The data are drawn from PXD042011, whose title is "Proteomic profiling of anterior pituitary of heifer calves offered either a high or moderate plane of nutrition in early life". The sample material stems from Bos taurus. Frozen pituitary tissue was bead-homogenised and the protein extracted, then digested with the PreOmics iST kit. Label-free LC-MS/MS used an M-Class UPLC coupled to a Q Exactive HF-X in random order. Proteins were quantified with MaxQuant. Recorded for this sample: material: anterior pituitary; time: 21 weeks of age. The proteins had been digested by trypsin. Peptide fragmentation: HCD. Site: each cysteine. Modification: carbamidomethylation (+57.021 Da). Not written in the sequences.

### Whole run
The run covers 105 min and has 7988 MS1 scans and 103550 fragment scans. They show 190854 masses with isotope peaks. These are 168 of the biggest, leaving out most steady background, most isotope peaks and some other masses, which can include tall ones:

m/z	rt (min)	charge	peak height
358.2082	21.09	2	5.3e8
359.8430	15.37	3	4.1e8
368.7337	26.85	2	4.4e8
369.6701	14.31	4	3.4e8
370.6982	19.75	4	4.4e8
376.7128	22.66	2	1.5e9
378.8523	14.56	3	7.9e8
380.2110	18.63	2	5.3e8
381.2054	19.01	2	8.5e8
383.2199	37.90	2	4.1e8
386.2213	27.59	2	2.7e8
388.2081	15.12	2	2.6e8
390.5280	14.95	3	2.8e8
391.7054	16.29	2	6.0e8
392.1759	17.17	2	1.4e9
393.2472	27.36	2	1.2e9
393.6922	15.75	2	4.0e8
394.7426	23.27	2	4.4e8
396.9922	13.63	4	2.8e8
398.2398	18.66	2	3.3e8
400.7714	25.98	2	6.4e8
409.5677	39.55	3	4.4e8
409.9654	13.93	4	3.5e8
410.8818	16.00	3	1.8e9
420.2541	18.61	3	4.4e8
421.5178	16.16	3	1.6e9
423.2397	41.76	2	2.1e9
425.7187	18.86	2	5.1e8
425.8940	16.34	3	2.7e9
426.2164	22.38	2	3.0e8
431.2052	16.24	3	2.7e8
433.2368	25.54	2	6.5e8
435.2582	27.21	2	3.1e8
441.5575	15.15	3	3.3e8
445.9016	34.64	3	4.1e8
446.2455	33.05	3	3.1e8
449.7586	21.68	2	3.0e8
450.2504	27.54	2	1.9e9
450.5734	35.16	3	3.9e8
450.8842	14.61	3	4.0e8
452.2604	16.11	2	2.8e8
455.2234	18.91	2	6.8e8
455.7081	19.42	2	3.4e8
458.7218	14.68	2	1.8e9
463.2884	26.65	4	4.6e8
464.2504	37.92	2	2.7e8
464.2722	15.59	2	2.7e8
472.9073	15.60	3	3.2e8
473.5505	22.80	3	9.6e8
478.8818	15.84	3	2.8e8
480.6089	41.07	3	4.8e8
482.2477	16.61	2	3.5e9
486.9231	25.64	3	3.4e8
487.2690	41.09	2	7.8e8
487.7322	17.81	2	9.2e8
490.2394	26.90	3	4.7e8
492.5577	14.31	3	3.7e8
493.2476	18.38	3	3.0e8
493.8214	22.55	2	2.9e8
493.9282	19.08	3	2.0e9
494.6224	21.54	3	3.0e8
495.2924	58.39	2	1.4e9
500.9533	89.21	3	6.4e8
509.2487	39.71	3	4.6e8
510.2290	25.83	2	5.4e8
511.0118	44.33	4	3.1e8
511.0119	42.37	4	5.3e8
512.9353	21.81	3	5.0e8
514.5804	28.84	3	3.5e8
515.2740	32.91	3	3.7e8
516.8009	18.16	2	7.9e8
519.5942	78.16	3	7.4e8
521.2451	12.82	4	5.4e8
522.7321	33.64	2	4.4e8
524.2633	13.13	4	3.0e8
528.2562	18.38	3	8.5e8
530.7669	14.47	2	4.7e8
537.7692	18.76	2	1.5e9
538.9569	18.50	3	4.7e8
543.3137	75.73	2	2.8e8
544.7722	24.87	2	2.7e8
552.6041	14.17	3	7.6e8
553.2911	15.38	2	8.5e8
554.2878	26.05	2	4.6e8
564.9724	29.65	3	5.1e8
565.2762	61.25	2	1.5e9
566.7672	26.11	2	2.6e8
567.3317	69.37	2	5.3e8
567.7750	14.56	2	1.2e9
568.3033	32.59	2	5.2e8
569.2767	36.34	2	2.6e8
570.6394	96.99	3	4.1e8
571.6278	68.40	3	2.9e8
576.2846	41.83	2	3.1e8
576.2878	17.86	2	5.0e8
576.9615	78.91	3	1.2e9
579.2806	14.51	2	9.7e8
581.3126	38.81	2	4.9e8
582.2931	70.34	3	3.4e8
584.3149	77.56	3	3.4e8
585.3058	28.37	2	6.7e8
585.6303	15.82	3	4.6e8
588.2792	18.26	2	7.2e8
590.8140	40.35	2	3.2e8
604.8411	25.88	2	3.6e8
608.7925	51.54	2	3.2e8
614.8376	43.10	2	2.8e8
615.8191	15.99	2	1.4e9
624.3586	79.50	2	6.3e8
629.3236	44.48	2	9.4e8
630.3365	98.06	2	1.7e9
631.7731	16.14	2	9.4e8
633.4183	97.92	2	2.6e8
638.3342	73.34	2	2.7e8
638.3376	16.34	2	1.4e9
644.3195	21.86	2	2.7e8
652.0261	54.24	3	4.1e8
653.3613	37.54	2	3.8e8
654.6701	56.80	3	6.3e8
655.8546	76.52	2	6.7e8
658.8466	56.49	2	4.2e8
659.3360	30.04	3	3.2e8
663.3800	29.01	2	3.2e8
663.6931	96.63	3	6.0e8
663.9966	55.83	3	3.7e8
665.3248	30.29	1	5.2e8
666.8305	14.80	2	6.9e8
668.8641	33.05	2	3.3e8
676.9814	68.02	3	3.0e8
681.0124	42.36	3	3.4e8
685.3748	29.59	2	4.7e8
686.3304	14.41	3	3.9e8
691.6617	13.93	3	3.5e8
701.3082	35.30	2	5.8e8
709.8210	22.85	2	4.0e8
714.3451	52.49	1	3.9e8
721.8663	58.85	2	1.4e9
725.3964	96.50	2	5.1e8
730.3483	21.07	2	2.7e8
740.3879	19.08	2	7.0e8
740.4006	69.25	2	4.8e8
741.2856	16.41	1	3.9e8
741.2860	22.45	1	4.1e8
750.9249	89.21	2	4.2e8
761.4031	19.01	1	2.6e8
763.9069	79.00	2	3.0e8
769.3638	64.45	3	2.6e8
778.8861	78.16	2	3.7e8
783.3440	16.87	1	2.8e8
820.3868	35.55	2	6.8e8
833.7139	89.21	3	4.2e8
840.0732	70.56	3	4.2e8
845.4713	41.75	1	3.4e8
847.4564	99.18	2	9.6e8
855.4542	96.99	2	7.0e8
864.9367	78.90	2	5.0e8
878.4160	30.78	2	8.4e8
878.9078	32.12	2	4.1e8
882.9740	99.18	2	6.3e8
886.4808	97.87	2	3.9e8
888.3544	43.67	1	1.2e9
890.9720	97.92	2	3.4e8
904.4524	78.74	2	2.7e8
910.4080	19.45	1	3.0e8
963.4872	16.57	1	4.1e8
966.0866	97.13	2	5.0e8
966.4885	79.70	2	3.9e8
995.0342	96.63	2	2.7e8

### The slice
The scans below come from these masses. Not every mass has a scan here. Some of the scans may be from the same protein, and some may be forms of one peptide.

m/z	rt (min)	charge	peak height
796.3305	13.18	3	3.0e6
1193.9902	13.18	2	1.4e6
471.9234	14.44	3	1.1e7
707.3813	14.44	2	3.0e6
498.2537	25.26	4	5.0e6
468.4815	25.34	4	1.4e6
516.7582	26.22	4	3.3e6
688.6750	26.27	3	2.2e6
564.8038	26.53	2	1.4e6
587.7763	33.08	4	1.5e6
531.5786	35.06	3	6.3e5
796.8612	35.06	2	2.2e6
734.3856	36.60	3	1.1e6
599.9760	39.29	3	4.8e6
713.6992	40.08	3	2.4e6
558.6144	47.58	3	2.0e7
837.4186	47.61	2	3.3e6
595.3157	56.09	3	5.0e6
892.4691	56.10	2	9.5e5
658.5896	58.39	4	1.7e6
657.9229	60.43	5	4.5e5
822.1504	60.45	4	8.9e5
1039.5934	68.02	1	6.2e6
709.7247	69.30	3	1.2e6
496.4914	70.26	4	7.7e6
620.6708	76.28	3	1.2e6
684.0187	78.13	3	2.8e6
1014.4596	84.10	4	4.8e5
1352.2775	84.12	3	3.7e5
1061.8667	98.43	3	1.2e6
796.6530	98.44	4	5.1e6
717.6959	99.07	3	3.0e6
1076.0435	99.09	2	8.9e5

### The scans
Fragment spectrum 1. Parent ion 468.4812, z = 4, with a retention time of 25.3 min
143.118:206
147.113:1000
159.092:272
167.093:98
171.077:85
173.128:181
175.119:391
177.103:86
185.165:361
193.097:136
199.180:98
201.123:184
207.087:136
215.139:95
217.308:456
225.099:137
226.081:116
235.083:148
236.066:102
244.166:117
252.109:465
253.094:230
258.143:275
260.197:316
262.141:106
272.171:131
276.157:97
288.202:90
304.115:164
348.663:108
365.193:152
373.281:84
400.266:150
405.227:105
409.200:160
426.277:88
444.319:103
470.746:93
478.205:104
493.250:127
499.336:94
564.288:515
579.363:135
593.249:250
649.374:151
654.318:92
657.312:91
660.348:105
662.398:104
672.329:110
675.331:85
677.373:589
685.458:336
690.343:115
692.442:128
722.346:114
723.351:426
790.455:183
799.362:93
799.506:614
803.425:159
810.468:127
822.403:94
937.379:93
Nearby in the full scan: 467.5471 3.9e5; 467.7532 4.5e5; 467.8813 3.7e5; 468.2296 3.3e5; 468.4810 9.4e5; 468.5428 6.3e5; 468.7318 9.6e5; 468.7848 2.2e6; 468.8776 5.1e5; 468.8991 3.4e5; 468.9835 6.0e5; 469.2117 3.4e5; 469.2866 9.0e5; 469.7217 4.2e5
Ion assignments:
147.113  y1+ +K
276.157  y2+ +E
690.343  y5+ +ERE
803.425  y6+ +L
253.094  b2+ +DH
409.200  b3+ +R
478.205  b8++
258.143  y2-H2O+
672.329  y5-H2O+
723.351  y12-NH3++
235.083  b2-H2O+
225.099  a2+
159.092  immonium W
Peptide: DHRWESGSLLEREEK, confident
From: Transcription elongation regulator 1 (TCERG1, A0A3Q1NC33)
Probable co-eluting peptide: HNIQALLK (2+, m/z 468.78): b2+ 252.109, y2+ 260.197, b3+ 365.193, y3+ 373.281, y4+ 444.319, b4+ 493.250, b5+ 564.288, b6+ 677.373, y6+ 685.458, b7+ 790.455, y7+ 799.506

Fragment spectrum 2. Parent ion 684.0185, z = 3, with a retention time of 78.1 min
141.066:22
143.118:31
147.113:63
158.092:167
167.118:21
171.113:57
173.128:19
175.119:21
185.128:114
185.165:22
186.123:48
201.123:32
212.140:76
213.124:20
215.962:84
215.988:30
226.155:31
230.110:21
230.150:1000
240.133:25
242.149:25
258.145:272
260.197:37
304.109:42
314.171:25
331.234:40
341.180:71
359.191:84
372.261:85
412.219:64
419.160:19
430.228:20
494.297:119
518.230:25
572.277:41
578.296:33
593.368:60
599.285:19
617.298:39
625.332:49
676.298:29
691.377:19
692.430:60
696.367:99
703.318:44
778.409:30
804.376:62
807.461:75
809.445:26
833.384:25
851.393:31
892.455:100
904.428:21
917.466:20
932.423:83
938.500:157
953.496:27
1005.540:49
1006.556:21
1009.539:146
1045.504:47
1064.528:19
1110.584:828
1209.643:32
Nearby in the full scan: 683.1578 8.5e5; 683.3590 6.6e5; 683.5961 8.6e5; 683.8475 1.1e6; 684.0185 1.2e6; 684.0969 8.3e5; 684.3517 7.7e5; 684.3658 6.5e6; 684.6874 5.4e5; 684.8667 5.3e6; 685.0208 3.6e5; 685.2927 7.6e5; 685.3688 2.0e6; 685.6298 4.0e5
Ion assignments:
147.113  y1+ +K
578.296  y5+
691.377  y6+ +L
778.409  y7+ +S
892.455  y8+ +N
1005.540  y9+ +L
572.277  b6+
703.318  b7+ +M
932.423  b9+ +TQ
1045.504  b10+ +L
201.123  y4-NH3++
904.428  a9+
Peptide: ARGTGEMTQLLNSLCTAVK, probable
From: Fructose-1,6-bisphosphatase 1 (FBP1, Q3SZB7)

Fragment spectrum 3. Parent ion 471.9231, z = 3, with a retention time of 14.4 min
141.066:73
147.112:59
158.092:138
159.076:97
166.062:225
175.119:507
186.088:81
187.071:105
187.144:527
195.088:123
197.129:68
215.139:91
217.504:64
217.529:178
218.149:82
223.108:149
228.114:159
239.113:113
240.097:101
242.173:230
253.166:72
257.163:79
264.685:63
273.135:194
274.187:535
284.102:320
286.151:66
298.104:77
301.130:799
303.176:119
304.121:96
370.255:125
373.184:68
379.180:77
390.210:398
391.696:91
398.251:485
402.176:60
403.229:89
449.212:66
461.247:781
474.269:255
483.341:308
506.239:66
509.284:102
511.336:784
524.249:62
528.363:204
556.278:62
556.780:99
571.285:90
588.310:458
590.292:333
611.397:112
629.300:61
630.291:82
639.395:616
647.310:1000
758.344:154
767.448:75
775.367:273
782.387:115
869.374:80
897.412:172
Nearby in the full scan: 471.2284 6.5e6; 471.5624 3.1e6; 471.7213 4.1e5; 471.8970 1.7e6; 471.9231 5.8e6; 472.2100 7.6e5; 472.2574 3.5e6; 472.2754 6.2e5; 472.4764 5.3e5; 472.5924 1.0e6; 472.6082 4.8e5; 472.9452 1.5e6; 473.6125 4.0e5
Ion assignments:
175.119  y1+ +R
303.176  y2+ +Q
390.210  y3+ +S
461.247  y4+ +A
590.292  y5+ +E
647.310  y6+ +G
775.367  y7+ +Q
398.251  b4+
511.336  b5+ +L
639.395  b6+ +Q
767.448  b7+ +Q
158.092  y1-NH3+
286.151  y2-NH3+
373.184  y3-NH3+
629.300  y6-H2O+
630.291  y6-NH3+
758.344  y7-NH3+
379.180  y7-H2O++
253.166  b2-NH3+
370.255  a4+
483.341  a5+
611.397  a6+
141.066  int AS-H2O
159.076  int AS
186.088  int QG
187.071  int GE
Peptide: LRGALQQGEASQR, confident
From: Pre-B-cell leukemia transcription factor-interacting protein 1 (PBXIP1, A6QLY7)

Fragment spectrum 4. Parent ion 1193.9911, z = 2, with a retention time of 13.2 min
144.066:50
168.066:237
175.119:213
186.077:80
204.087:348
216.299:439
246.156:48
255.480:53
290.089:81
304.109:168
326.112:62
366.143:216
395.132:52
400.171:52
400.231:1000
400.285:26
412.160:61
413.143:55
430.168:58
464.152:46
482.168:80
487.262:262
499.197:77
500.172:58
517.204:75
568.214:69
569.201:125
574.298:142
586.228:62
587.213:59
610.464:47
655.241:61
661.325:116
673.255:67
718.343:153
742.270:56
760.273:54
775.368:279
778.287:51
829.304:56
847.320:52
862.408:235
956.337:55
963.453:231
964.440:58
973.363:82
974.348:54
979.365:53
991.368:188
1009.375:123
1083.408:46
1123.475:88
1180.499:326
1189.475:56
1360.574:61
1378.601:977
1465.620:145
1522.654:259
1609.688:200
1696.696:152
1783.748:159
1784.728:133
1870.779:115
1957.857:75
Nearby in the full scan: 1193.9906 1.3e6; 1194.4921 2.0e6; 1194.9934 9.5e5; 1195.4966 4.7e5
Ion assignments:
175.119  y1+ +R
246.156  y2+ +A
400.231  y4+ +PG
487.262  y5+ +S
574.298  y6+ +S
661.325  y7+ +S
718.343  y8+ +G
775.368  y9+ +G
862.408  y10+ +S
963.453  y11+ +T
1123.475  y12+ +C
1180.499  y13+ +G
1378.601  y15+ +PT
1465.620  y16+ +S
1522.654  y17+ +G
1609.688  y18+ +S
1696.696  y19+ +S
1783.748  y20+ +S
1870.779  y21+ +S
430.168  b6+
517.204  b7+ +S
778.287  b10+ +SSS
1009.375  b13+ +SGS
1360.574  y15-H2O+
326.112  b5-NH3+
412.160  b6-H2O+
413.143  b6-NH3+
499.197  b7-H2O+
500.172  b7-NH3+
586.228  b8-H2O+
587.213  b8-NH3+
673.255  b9-H2O+
760.273  b10-H2O+
847.320  b11-H2O+
991.368  b13-H2O+
1189.475  b15-H2O+
Peptide: GGGGNSSSSSSGSPTGCTSGGSSSPGAR, confident
From: Aspartyl/asparaginyl beta-hydroxylase (ASPH, Q28056)

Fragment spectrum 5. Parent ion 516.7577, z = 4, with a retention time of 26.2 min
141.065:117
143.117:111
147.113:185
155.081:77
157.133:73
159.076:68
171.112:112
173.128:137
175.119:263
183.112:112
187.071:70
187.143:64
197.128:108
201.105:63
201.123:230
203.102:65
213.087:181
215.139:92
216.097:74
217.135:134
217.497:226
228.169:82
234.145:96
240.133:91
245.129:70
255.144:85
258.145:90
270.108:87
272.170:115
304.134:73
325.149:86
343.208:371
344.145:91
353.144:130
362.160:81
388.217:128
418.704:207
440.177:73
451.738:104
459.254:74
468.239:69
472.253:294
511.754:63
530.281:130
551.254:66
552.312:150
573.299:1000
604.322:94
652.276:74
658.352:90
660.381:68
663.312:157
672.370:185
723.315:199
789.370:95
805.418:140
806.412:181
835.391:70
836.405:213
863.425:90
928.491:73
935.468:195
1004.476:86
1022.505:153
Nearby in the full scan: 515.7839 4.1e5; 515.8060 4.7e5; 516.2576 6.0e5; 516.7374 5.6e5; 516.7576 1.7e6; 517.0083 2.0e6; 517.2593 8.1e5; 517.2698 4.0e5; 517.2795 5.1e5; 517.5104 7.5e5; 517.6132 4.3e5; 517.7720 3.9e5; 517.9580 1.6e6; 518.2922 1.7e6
Ion assignments:
175.119  y1+ +R
272.170  y2+ +P
343.208  y3+ +A
472.253  y4+ +E
573.299  y5+ +T
672.370  y6+ +V
652.276  b6+
723.315  b7+ +A
362.160  b7++
836.405  b8+ +L
418.704  b8++
935.468  b9+ +V
468.239  b9++
1022.505  b10+ +S
511.754  b10++
255.144  y2-NH3+
1004.476  b10-H2O+
141.065  int GT-H2O
159.076  int GT
173.128  int TV-CO
183.112  int TV-H2O
187.071  int GE
201.123  int TV
213.087  int PD
240.133  int GTV-H2O
258.145  int GTV
270.108  int PDG
Peptide: HRDGGEALVSPDGTVTEAPR, confident
From: Adenosylhomocysteinase 3 (AHCYL2, A6QLP2)

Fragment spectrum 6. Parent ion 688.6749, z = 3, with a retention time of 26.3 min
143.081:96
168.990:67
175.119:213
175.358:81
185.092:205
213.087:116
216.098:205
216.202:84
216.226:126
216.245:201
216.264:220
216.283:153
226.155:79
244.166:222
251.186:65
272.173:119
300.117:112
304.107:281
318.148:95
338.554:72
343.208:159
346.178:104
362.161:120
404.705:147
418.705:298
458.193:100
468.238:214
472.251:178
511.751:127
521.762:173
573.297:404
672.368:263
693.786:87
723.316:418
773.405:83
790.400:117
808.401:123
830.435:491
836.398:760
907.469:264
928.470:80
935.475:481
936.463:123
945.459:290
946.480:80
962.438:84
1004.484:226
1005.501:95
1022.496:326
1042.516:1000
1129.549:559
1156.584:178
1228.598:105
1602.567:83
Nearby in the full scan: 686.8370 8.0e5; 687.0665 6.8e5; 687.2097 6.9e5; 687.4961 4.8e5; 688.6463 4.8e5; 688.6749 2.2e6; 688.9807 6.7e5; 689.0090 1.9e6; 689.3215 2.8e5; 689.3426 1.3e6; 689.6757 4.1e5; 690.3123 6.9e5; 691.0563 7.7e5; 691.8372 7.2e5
The same neutral mass as scan 5, in a different charge state and at about the same time. Recurring here: scan 5's b10+, b10++, y1+, y2+, y3+, y4+, y5+ and y6+.
Ion assignments:
175.119  y1+ +R
272.173  y2+ +P
343.208  y3+ +A
472.251  y4+ +E
573.297  y5+ +T
672.368  y6+ +V
830.435  y8+ +GT
945.459  y9+ +D
1042.516  y10+ +P
521.762  y10++
1129.549  y11+ +S
723.316  b7+
362.161  b7++
836.398  b8+ +L
418.705  b8++
935.475  b9+ +V
468.238  b9++
1022.496  b10+ +S
511.751  b10++
1004.484  b10-H2O+
808.401  a8+
907.469  a9+
185.092  int SP
213.087  int PD
300.117  int SPD
Peptide: HRDGGEALVSPDGTVTEAPR, confident
From: Adenosylhomocysteinase 3 (AHCYL2, A6QLP2)

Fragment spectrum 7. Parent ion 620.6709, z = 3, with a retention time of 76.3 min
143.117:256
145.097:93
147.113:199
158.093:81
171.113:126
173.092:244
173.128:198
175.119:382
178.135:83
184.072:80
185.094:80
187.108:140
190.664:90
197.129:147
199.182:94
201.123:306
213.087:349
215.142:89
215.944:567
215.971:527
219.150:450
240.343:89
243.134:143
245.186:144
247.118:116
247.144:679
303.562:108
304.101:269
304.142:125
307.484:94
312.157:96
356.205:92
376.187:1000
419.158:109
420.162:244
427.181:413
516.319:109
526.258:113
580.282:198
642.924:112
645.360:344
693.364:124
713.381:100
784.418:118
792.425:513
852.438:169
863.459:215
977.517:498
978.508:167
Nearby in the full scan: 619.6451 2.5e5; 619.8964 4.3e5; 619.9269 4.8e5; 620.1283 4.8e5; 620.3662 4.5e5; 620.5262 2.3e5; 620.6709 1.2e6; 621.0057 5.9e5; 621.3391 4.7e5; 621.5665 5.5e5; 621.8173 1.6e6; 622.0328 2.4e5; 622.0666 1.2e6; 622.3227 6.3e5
Ion assignments:
175.119  y1+ +R
516.319  y4+ +ELV
645.360  y5+ +E
792.425  y6+ +F
863.459  y7+ +A
977.517  y8+ +N
852.438  y15++
713.381  b6+
784.418  b7+ +A
158.093  y1-NH3+
219.150  b4-H2O++
Peptide: RGKIEEAVNAFEELVR, confident
From: Aspartyl/asparaginyl beta-hydroxylase (ASPH, Q28056)

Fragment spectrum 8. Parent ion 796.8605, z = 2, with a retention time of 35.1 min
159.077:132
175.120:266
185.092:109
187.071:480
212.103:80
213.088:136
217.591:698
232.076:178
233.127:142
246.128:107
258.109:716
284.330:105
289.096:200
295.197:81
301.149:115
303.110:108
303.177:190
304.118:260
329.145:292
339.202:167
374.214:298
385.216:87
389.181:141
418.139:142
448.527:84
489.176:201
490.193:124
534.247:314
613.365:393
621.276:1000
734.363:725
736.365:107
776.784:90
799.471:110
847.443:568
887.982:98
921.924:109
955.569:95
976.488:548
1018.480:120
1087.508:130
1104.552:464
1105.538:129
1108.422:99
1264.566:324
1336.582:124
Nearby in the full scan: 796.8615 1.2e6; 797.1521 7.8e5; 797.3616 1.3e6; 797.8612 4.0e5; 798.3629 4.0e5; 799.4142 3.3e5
Ion assignments:
175.120  y1+ +R
303.177  y2+ +Q
374.214  y3+ +A
534.247  y4+ +C
621.276  y5+ +S
734.363  y6+ +L
847.443  y7+ +L
976.488  y8+ +E
1104.552  y9+ +Q
1264.566  y10+ +C
187.071  b2+ +GE
258.109  b3+ +A
329.145  b4+ +A
489.176  b5+ +C
1087.508  y9-NH3+
159.077  a2+
301.149  a4+
232.076  int AC
289.096  int CQ
303.110  int AAC
418.139  int CQE
Peptide: GEAACQELLSCAQR, confident
From: Nucleolar protein 3 (NOL3, F1MVS4)

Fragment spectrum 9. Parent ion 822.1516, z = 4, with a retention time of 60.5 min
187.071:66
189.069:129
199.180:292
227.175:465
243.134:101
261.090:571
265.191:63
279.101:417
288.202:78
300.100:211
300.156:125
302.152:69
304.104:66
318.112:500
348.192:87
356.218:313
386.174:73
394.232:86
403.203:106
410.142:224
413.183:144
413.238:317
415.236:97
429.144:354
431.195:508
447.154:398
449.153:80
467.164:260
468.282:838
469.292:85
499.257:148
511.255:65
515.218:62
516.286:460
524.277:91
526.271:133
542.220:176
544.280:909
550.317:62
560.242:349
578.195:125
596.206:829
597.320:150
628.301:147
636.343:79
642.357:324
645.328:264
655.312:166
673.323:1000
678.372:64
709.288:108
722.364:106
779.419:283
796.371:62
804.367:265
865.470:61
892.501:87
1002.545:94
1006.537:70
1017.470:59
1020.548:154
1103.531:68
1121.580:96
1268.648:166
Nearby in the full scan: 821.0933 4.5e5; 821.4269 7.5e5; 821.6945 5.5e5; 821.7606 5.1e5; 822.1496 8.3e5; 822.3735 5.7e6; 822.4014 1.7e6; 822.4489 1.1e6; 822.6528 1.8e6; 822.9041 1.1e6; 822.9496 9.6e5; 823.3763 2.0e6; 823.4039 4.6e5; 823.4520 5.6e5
Ion assignments:
550.317  y5+
678.372  y6+ +Q
1006.537  y9+ +TNI
1121.580  y10+ +D
1268.648  y11+ +F
636.343  b6+
796.371  b7+ +C
673.323  b18+++
Peptide: KGDVVHCWYTGTLQDGTVFDTNIQTSSKK, probable
From: Peptidyl-prolyl cis-trans isomerase FKBP3 (FKBP3, P26884)

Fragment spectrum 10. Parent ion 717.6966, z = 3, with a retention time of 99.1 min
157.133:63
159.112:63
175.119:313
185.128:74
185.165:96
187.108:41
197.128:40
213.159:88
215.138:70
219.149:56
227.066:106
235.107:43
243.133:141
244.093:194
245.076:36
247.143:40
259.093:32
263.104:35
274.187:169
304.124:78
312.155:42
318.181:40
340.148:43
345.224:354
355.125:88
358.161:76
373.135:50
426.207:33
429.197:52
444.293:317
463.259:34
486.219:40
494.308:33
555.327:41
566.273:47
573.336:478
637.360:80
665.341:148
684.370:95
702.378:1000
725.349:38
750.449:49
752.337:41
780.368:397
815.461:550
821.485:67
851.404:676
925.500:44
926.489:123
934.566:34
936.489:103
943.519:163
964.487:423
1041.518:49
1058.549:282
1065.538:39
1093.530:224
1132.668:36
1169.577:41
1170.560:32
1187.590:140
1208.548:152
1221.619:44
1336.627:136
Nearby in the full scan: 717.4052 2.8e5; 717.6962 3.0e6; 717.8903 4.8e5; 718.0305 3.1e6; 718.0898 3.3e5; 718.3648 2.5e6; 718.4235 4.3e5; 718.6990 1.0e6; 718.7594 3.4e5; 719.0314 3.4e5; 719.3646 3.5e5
Ion assignments:
175.119  y1+ +R
274.187  y2+ +V
345.224  y3+ +A
444.293  y4+ +V
573.336  y5+ +E
702.378  y6+ +E
815.461  y7+ +L
943.519  y8+ +Q
1058.549  y9+ +D
1187.590  y10+ +E
566.273  b4+
665.341  b5+ +V
780.368  b6+ +D
851.404  b7+ +A
426.207  b7++
964.487  b8+ +L
1093.530  b9+ +E
1208.548  b10+ +D
1336.627  b11+ +Q
725.349  b12++ +L
555.327  y5-H2O+
684.370  y6-H2O+
926.489  y8-NH3+
463.259  y8-H2O++
1041.518  y9-NH3+
1169.577  y10-H2O+
1170.560  y10-NH3+
936.489  a8+
1065.538  a9+
157.133  int AL-CO
185.128  int AL
215.138  int LE-CO
219.149  int FV-CO
227.066  int ED-H2O
235.107  int DF-CO
243.133  int LE
244.093  int DQ
245.076  int ED
247.143  int FV
259.093  int EE
263.104  int DF
340.148  int LED-H2O
355.125  int EDQ-H2O
358.161  int LED
373.135  int EDQ
429.197  int DALE
486.219  int LEDQ
Peptide: FRDFVDALEDQLEEVAVR, confident
From: Pre-B-cell leukemia transcription factor-interacting protein 1 (PBXIP1, A6QLY7)

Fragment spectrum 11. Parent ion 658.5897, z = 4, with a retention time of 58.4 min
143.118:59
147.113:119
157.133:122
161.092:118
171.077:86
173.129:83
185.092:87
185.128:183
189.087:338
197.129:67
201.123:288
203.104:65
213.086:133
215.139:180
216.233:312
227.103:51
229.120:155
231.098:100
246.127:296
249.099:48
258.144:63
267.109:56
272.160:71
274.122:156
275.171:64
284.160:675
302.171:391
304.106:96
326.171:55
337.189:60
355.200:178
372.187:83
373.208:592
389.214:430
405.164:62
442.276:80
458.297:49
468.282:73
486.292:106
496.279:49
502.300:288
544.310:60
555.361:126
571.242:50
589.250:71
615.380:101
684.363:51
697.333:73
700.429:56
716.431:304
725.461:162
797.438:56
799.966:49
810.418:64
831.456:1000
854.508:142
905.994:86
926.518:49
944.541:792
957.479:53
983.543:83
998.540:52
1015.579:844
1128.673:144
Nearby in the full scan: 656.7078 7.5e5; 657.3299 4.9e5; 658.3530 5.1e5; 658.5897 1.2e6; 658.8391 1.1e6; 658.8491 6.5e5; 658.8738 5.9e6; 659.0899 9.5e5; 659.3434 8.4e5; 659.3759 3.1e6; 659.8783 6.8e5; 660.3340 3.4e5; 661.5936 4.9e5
Ion assignments:
147.113  y1+ +K
700.429  y6+
799.966  y14++
905.994  y16++ +PD
274.122  b2+ +CI
405.164  b3+ +M
589.250  b5-H2O+
246.127  a2+
Peptide: CIMTTVDPDTGVIDRKEPLETLK, probable
From: Mitochondrial amidoxime reducing component 2 (MTARC2, Q1LZH1)
Probable co-eluting peptide: TSIAIDTIINQK (2+, m/z 658.87): b2+ 189.087, y2+ 275.171, b3+ 302.171, b4+ 373.208, y3+ 389.214, b5+ 486.292, y4+ 502.300, y6+ 716.431, y7+ 831.456, y8+ 944.541, y9+ 1015.579, y10+ 1128.673

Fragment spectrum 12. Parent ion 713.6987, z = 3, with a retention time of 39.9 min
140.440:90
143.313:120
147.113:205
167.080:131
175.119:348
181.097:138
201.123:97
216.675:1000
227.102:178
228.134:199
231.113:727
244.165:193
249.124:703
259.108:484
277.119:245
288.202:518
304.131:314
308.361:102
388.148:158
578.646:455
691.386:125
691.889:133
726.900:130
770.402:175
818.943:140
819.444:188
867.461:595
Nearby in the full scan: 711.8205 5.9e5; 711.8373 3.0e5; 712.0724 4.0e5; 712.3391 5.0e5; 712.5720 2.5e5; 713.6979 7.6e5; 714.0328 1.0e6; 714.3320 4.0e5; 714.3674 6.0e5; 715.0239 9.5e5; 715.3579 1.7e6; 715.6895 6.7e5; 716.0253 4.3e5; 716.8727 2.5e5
Ion assignments:
175.119  y1+ +R
288.202  y2+ +I
691.386  y13++
726.900  y14++ +A
818.943  y16++ +PS
867.461  y17++ +P
578.646  y17+++
277.119  b2+ +EF
259.108  b2-H2O+
388.148  b3-H2O+
249.124  a2+
201.123  int TV
227.102  int EP
691.889  y13++ iso1
819.444  y16++ iso1
Peptide: EFEPPSAGATVTPRPGQEIR, probable
From: Endoplasmic reticulum junction formation protein lunapark (LNPK, F6RBJ1)

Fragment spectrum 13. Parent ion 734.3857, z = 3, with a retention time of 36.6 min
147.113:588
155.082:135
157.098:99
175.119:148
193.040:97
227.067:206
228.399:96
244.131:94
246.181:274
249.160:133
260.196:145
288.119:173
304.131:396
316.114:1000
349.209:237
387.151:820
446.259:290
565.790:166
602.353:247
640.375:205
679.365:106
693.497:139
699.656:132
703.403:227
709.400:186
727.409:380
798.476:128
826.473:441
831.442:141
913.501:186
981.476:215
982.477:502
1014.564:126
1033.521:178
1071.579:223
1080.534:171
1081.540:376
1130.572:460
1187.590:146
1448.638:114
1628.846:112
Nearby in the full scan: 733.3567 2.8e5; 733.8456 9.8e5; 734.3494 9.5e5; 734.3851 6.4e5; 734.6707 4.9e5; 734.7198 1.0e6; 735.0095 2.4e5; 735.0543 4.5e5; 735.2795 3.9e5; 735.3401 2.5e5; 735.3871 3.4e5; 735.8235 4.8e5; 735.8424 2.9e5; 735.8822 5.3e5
Ion assignments:
147.113  y1+ +K
246.181  y2+ +V
446.259  y4+ +AE
602.353  y6+ +GV
703.403  y7+ +T
831.442  y8+ +Q
1033.521  y10+ +SD
1130.572  y11+ +P
565.790  y11++
1187.590  y12+ +G
640.375  b6+
727.409  b7+ +S
826.473  b8+ +V
913.501  b9+ +S
1014.564  b10+ +T
1071.579  b11+ +G
709.400  b7-H2O+
155.082  int GP
157.098  int GV
Peptide: RVVLGDSVSTGPSDQTGVAEVK, confident
From: Guided entry of tail-anchored proteins factor (CAMLG, Q32LF9)

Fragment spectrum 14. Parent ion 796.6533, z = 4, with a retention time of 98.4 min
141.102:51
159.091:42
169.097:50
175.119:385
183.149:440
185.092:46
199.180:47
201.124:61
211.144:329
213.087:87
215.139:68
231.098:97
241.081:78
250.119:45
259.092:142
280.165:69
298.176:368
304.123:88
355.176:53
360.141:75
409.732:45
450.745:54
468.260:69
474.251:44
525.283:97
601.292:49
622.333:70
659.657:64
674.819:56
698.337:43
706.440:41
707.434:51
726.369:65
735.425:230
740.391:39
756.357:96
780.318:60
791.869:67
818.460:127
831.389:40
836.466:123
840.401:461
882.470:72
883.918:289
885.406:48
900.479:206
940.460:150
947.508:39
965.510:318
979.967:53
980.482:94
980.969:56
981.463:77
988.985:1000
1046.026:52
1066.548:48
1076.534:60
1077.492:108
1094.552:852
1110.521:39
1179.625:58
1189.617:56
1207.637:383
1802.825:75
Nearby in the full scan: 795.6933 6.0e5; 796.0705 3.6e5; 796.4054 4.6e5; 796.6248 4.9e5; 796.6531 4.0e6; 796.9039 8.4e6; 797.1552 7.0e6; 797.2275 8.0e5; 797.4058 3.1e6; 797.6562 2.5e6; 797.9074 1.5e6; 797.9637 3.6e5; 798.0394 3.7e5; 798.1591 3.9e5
Ion assignments:
175.119  y1+ +R
900.479  y7+
450.745  y7++
601.292  y10++ +GED
674.819  y11++ +F
756.357  y12++ +Y
791.869  y13++ +A
840.401  y14++ +P
883.918  y15++ +S
940.460  y16++ +L
988.985  y17++ +P
659.657  y17+++
211.144  b2+ +LP
468.260  b4+ +WA
525.283  b5+ +G
622.333  b6+ +P
735.425  b7+ +L
836.466  b8+ +T
965.510  b9+ +E
1094.552  b10+ +E
1207.637  b11+ +L
882.470  y7-H2O+
831.389  y14-H2O++
980.482  y17-NH3++
818.460  b8-H2O+
947.508  b9-H2O+
1076.534  b10-H2O+
1189.617  b11-H2O+
183.149  a2+
141.102  int PA-CO
169.097  int PA
185.092  int SP
201.124  int LS
213.087  int TE-H2O
215.139  int LT
231.098  int TE
241.081  int EE-H2O
259.092  int EE
280.165  int PLS-H2O
298.176  int PLS
355.176  int PWA
360.141  int TEE
159.091  immonium W
Peptide: LPWAGPLTEELPLSPAYFGEDGIFRHDR, probable; PLWAGPLTEELPLSPAYFGEDGIFRHDR, unlikely
From: Pre-B-cell leukemia transcription factor-interacting protein 1 (PBXIP1, A6QLY7)

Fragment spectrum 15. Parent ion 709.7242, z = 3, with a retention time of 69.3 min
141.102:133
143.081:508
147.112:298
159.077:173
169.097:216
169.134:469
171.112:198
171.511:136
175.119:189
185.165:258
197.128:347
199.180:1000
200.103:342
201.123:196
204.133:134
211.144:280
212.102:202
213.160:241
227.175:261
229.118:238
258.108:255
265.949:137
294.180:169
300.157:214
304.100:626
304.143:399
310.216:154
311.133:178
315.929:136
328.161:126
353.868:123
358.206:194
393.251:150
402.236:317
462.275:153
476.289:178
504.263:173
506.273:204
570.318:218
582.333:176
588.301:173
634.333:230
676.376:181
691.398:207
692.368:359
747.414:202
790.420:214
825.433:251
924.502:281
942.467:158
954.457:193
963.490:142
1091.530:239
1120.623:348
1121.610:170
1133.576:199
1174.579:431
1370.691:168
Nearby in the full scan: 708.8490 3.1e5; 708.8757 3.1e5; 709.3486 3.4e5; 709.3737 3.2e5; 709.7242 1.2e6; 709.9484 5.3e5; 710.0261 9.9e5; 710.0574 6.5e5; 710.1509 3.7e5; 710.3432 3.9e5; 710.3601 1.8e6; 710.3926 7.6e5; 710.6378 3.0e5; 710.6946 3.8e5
Ion assignments:
175.119  y1+ +R
506.273  y4+ +SLM
634.333  y5+ +Q
747.414  y6+ +L
227.175  b2+ +LL
199.180  a2+
Peptide: LLQAQLQAQKEELQSLMR, probable
From: Pre-B-cell leukemia transcription factor-interacting protein 1 (PBXIP1, A6QLY7)

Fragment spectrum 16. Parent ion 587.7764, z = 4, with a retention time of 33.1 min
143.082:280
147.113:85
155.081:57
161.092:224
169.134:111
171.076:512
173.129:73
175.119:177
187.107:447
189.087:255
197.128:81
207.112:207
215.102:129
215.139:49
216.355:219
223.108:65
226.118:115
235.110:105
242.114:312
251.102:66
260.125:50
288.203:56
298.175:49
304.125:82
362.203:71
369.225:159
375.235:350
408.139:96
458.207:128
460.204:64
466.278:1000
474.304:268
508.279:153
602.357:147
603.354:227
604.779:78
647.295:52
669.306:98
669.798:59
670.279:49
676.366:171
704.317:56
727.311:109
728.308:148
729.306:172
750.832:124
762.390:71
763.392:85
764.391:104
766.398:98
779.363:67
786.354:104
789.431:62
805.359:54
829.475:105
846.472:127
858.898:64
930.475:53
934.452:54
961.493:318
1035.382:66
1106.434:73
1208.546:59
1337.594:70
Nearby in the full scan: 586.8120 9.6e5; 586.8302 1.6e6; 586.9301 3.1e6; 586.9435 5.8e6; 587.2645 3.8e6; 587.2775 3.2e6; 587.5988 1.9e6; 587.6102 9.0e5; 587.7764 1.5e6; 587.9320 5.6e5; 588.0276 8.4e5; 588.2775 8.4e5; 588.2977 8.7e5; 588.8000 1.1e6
Ion assignments:
175.119  y1+ +R
647.295  y5+
704.317  y6+ +G
805.359  y7+ +T
858.898  y15++
251.102  b2+ +YS
786.354  b7+
1208.546  y10-NH3+
604.779  y10-NH3++
223.108  a2+
Peptide: YSIMHPGTHVWPHTGPTNCR, probable
From: Aspartyl/asparaginyl beta-hydroxylase (ASPH, Q28056)

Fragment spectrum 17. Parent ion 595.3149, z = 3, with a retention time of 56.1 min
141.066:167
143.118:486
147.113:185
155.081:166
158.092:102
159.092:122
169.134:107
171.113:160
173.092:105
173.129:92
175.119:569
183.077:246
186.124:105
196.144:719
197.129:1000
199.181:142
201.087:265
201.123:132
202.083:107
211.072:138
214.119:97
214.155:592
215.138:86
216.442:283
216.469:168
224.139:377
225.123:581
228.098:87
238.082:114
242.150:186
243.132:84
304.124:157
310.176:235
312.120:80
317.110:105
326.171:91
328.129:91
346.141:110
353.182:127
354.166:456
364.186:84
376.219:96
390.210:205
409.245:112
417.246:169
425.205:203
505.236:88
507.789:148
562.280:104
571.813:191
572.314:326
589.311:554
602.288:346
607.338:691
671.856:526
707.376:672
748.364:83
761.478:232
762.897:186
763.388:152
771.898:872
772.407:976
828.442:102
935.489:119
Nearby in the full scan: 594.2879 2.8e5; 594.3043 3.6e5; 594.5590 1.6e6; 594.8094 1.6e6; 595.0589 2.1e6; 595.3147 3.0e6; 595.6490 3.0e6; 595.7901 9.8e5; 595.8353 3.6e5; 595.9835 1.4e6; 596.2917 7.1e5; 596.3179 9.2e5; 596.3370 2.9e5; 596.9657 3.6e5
Ion assignments:
175.119  y1+ +R
417.246  y3+ +LE
507.789  y8++
571.813  y9++ +Q
607.338  y10++ +A
671.856  y11++ +E
707.376  y12++ +A
771.898  y13++ +E
828.442  y14++ +L
242.150  b2+ +QL
158.092  y1-NH3+
762.897  y13-H2O++
763.388  y13-NH3++
224.139  b2-H2O+
225.123  b2-NH3+
353.182  b3-H2O+
354.166  b3-NH3+
425.205  b4-NH3+
214.155  a2+
589.311  precursor-H2O+++
173.092  int EA-CO
183.077  int EA-H2O
201.087  int EA
215.138  int LE-CO
243.132  int LE
Peptide: QLEAEAQALRQELER, confident
From: Pre-B-cell leukemia transcription factor-interacting protein 1 (PBXIP1, A6QLY7)

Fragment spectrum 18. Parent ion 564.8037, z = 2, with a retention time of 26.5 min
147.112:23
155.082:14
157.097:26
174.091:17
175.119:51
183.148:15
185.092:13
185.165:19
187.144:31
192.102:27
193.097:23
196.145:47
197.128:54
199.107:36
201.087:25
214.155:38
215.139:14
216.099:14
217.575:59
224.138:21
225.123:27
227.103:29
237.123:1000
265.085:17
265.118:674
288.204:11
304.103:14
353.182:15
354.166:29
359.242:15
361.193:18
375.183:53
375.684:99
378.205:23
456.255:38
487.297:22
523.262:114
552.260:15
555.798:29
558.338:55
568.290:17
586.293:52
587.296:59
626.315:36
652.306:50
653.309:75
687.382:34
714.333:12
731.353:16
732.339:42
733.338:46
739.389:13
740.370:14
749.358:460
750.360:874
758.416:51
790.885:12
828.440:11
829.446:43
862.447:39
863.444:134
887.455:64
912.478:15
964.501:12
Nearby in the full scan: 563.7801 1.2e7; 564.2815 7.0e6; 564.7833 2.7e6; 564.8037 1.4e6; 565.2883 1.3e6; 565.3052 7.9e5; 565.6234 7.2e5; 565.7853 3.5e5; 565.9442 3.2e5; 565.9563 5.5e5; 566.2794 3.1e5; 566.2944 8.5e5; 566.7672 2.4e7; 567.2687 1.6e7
Ion assignments:
175.119  y1+ +R
288.204  y2+ +L
359.242  y3+ +A
487.297  y4+ +Q
558.338  y5+ +A
687.382  y6+ +E
758.416  y7+ +A
887.455  y8+ +E
224.138  b2-H2O+
225.123  b2-NH3+
353.182  b3-H2O+
354.166  b3-NH3+
214.155  a2+
555.798  precursor-H2O++
Peptide: QLEAEAQALR, probable
From: Pre-B-cell leukemia transcription factor-interacting protein 1 (PBXIP1, A6QLY7)

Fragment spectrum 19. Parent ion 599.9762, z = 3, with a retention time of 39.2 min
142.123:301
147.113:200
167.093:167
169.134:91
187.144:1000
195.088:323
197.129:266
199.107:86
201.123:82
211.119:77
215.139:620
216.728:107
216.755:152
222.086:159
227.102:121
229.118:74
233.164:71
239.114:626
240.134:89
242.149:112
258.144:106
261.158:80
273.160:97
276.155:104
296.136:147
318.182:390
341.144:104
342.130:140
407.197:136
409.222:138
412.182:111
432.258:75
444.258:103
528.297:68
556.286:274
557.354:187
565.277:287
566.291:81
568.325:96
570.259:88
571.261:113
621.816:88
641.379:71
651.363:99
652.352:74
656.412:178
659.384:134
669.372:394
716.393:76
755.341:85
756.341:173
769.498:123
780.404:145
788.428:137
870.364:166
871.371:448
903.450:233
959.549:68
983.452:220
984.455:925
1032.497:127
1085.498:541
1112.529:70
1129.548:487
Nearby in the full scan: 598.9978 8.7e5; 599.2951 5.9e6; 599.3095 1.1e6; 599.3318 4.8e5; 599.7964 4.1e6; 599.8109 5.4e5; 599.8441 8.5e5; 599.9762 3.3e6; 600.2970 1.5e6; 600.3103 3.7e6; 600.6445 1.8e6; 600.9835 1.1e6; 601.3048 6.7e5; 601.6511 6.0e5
Ion assignments:
147.113  y1+ +K
276.155  y2+ +E
432.258  y3+ +R
659.384  y5+ +NL
788.428  y6+ +E
903.450  y7+ +D
1032.497  y8+ +E
1129.548  y9+ +P
565.277  y9++
621.816  y10++ +L
780.404  y13++ +GLF
566.291  y14+++ +H
239.114  b2+ +TH
296.136  b3+ +G
409.222  b4+ +L
556.286  b5+ +F
669.372  b6+ +L
258.144  y2-H2O+
641.379  y5-H2O+
1112.529  y9-NH3+
651.363  b6-H2O+
211.119  a2+
528.297  a5+
318.182  int GLF
342.130  int PED
Peptide: THGLFLPEDENLREK, confident
From: Aspartyl/asparaginyl beta-hydroxylase (ASPH, Q28056)

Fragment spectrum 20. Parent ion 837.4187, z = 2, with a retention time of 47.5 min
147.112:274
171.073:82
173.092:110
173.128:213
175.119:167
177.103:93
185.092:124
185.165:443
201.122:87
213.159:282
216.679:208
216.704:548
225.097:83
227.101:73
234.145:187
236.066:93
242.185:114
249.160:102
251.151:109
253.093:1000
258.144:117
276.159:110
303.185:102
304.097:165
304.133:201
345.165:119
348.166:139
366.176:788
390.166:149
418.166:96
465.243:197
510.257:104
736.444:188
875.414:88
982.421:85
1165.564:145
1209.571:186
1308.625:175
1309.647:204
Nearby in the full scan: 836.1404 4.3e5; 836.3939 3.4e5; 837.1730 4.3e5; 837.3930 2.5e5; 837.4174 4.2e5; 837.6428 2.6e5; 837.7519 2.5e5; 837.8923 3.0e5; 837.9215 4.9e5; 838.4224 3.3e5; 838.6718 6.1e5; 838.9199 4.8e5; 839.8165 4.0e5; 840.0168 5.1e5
Ion assignments:
147.112  y1+ +K
234.145  y2+ +S
510.257  y4+ +FE
1209.571  y10+
253.093  b2+ +DH
366.176  b3+ +L
465.243  b4+ +V
348.166  b3-H2O+
225.097  a2+
Peptide: DHLVTAYNHLFESK, probable
From: Peptidyl-prolyl cis-trans isomerase FKBP3 (FKBP3, P26884)

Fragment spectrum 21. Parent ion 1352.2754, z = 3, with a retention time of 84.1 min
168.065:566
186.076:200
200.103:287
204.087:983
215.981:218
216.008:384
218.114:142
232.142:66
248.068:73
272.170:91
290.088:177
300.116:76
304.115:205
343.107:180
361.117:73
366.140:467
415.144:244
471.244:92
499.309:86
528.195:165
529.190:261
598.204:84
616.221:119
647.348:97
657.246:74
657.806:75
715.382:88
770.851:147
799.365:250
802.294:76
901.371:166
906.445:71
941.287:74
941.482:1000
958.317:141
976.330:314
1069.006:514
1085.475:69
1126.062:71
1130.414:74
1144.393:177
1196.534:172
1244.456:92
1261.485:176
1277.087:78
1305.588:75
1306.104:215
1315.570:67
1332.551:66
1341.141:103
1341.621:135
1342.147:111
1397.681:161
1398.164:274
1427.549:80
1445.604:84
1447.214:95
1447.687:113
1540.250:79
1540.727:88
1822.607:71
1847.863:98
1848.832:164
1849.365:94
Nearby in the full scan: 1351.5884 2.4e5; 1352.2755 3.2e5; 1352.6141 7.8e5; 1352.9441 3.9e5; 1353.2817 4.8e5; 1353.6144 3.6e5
Ion assignments:
272.170  y2+ +PR
499.309  y4+ +RA
715.382  y6+ +SE
941.482  y8+ +PE
471.244  y8++
657.806  y12++
770.851  y14++ +PE
799.365  y15++ +G
906.445  y17++ +TL
1069.006  y20++ +PVE
1341.141  y26++
1397.681  y27++ +L
1447.214  y28++ +V
1540.250  y29++ +W
1847.863  y35++
361.117  b3+ +(+42.01)-ASC
976.330  b9+
1261.485  b11+ +WV
1445.604  b13+ +LA
343.107  b3-H2O+
958.317  b9-H2O+
1144.393  b10-H2O+
1244.456  b11-NH3+
304.115  int SES
415.144  int PDSD
529.190  int PDSDN
616.221  int PDSDNS
Peptide: (+42.01)-ASCPDSDNSWVLAGSESLPVETLGPESGNDPESERAPR, probable
From: Pre-B-cell leukemia transcription factor-interacting protein 1 (PBXIP1, A6QLY7)

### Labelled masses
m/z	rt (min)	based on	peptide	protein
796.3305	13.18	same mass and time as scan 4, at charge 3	GGGGNSSSSSSGSPTGCTSGGSSSPGAR	ASPH
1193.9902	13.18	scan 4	GGGGNSSSSSSGSPTGCTSGGSSSPGAR	ASPH
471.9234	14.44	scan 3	LRGALQQGEASQR	PBXIP1
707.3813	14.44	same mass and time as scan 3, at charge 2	LRGALQQGEASQR	PBXIP1
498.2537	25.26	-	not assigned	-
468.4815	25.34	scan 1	DHRWESGSLLEREEK	TCERG1
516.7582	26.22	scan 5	HRDGGEALVSPDGTVTEAPR	AHCYL2
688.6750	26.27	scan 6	HRDGGEALVSPDGTVTEAPR	AHCYL2
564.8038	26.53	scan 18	QLEAEAQALR	PBXIP1
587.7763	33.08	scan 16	YSIMHPGTHVWPHTGPTNCR	ASPH
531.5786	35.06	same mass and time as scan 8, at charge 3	GEAACQELLSCAQR	NOL3
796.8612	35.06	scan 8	GEAACQELLSCAQR	NOL3
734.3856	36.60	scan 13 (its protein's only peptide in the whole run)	RVVLGDSVSTGPSDQTGVAEVK	CAMLG (rests on one peptide)
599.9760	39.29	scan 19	THGLFLPEDENLREK	ASPH
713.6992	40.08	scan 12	EFEPPSAGATVTPRPGQEIR	LNPK
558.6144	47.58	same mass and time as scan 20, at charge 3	DHLVTAYNHLFESK	FKBP3
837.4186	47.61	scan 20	DHLVTAYNHLFESK	FKBP3
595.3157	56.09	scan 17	QLEAEAQALRQELER	PBXIP1
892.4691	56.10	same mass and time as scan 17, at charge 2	QLEAEAQALRQELER	PBXIP1
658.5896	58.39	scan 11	CIMTTVDPDTGVIDRKEPLETLK	MTARC2
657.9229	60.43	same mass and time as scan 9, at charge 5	KGDVVHCWYTGTLQDGTVFDTNIQTSSKK	FKBP3
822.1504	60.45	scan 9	KGDVVHCWYTGTLQDGTVFDTNIQTSSKK	FKBP3
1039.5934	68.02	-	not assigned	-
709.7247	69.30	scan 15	LLQAQLQAQKEELQSLMR	PBXIP1
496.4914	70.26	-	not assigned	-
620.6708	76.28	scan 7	RGKIEEAVNAFEELVR	ASPH
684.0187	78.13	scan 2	ARGTGEMTQLLNSLCTAVK	FBP1
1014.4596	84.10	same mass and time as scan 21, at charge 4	(+42.01)-ASCPDSDNSWVLAGSESLPVETLGPESGNDPESERAPR	PBXIP1
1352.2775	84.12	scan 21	(+42.01)-ASCPDSDNSWVLAGSESLPVETLGPESGNDPESERAPR	PBXIP1
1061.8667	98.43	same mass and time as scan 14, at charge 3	LPWAGPLTEELPLSPAYFGEDGIFRHDR	PBXIP1
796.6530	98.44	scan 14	LPWAGPLTEELPLSPAYFGEDGIFRHDR	PBXIP1
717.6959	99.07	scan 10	FRDFVDALEDQLEEVAVR	PBXIP1
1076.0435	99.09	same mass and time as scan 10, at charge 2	FRDFVDALEDQLEEVAVR	PBXIP1

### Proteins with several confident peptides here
- Scans 3, 10, 14, 15, 17, 18 and 21: 7 peptides of Pre-B-cell leukemia transcription factor-interacting protein 1 (PBXIP1, A6QLY7). These scans cover residues 2-39, 287-304, 316-328, 389-403, 627-654 and 657-674 of its 727 residues.
- Scans 4, 7, 16 and 19: 4 peptides of Aspartyl/asparaginyl beta-hydroxylase (ASPH, Q28056). These scans cover residues 9-36, 350-365, 604-618 and 663-682 of its 754 residues.
- Scans 9 and 20: 2 peptides of Peptidyl-prolyl cis-trans isomerase FKBP3 (FKBP3, P26884). These scans cover residues 57-70 and 127-155 of its 224 residues.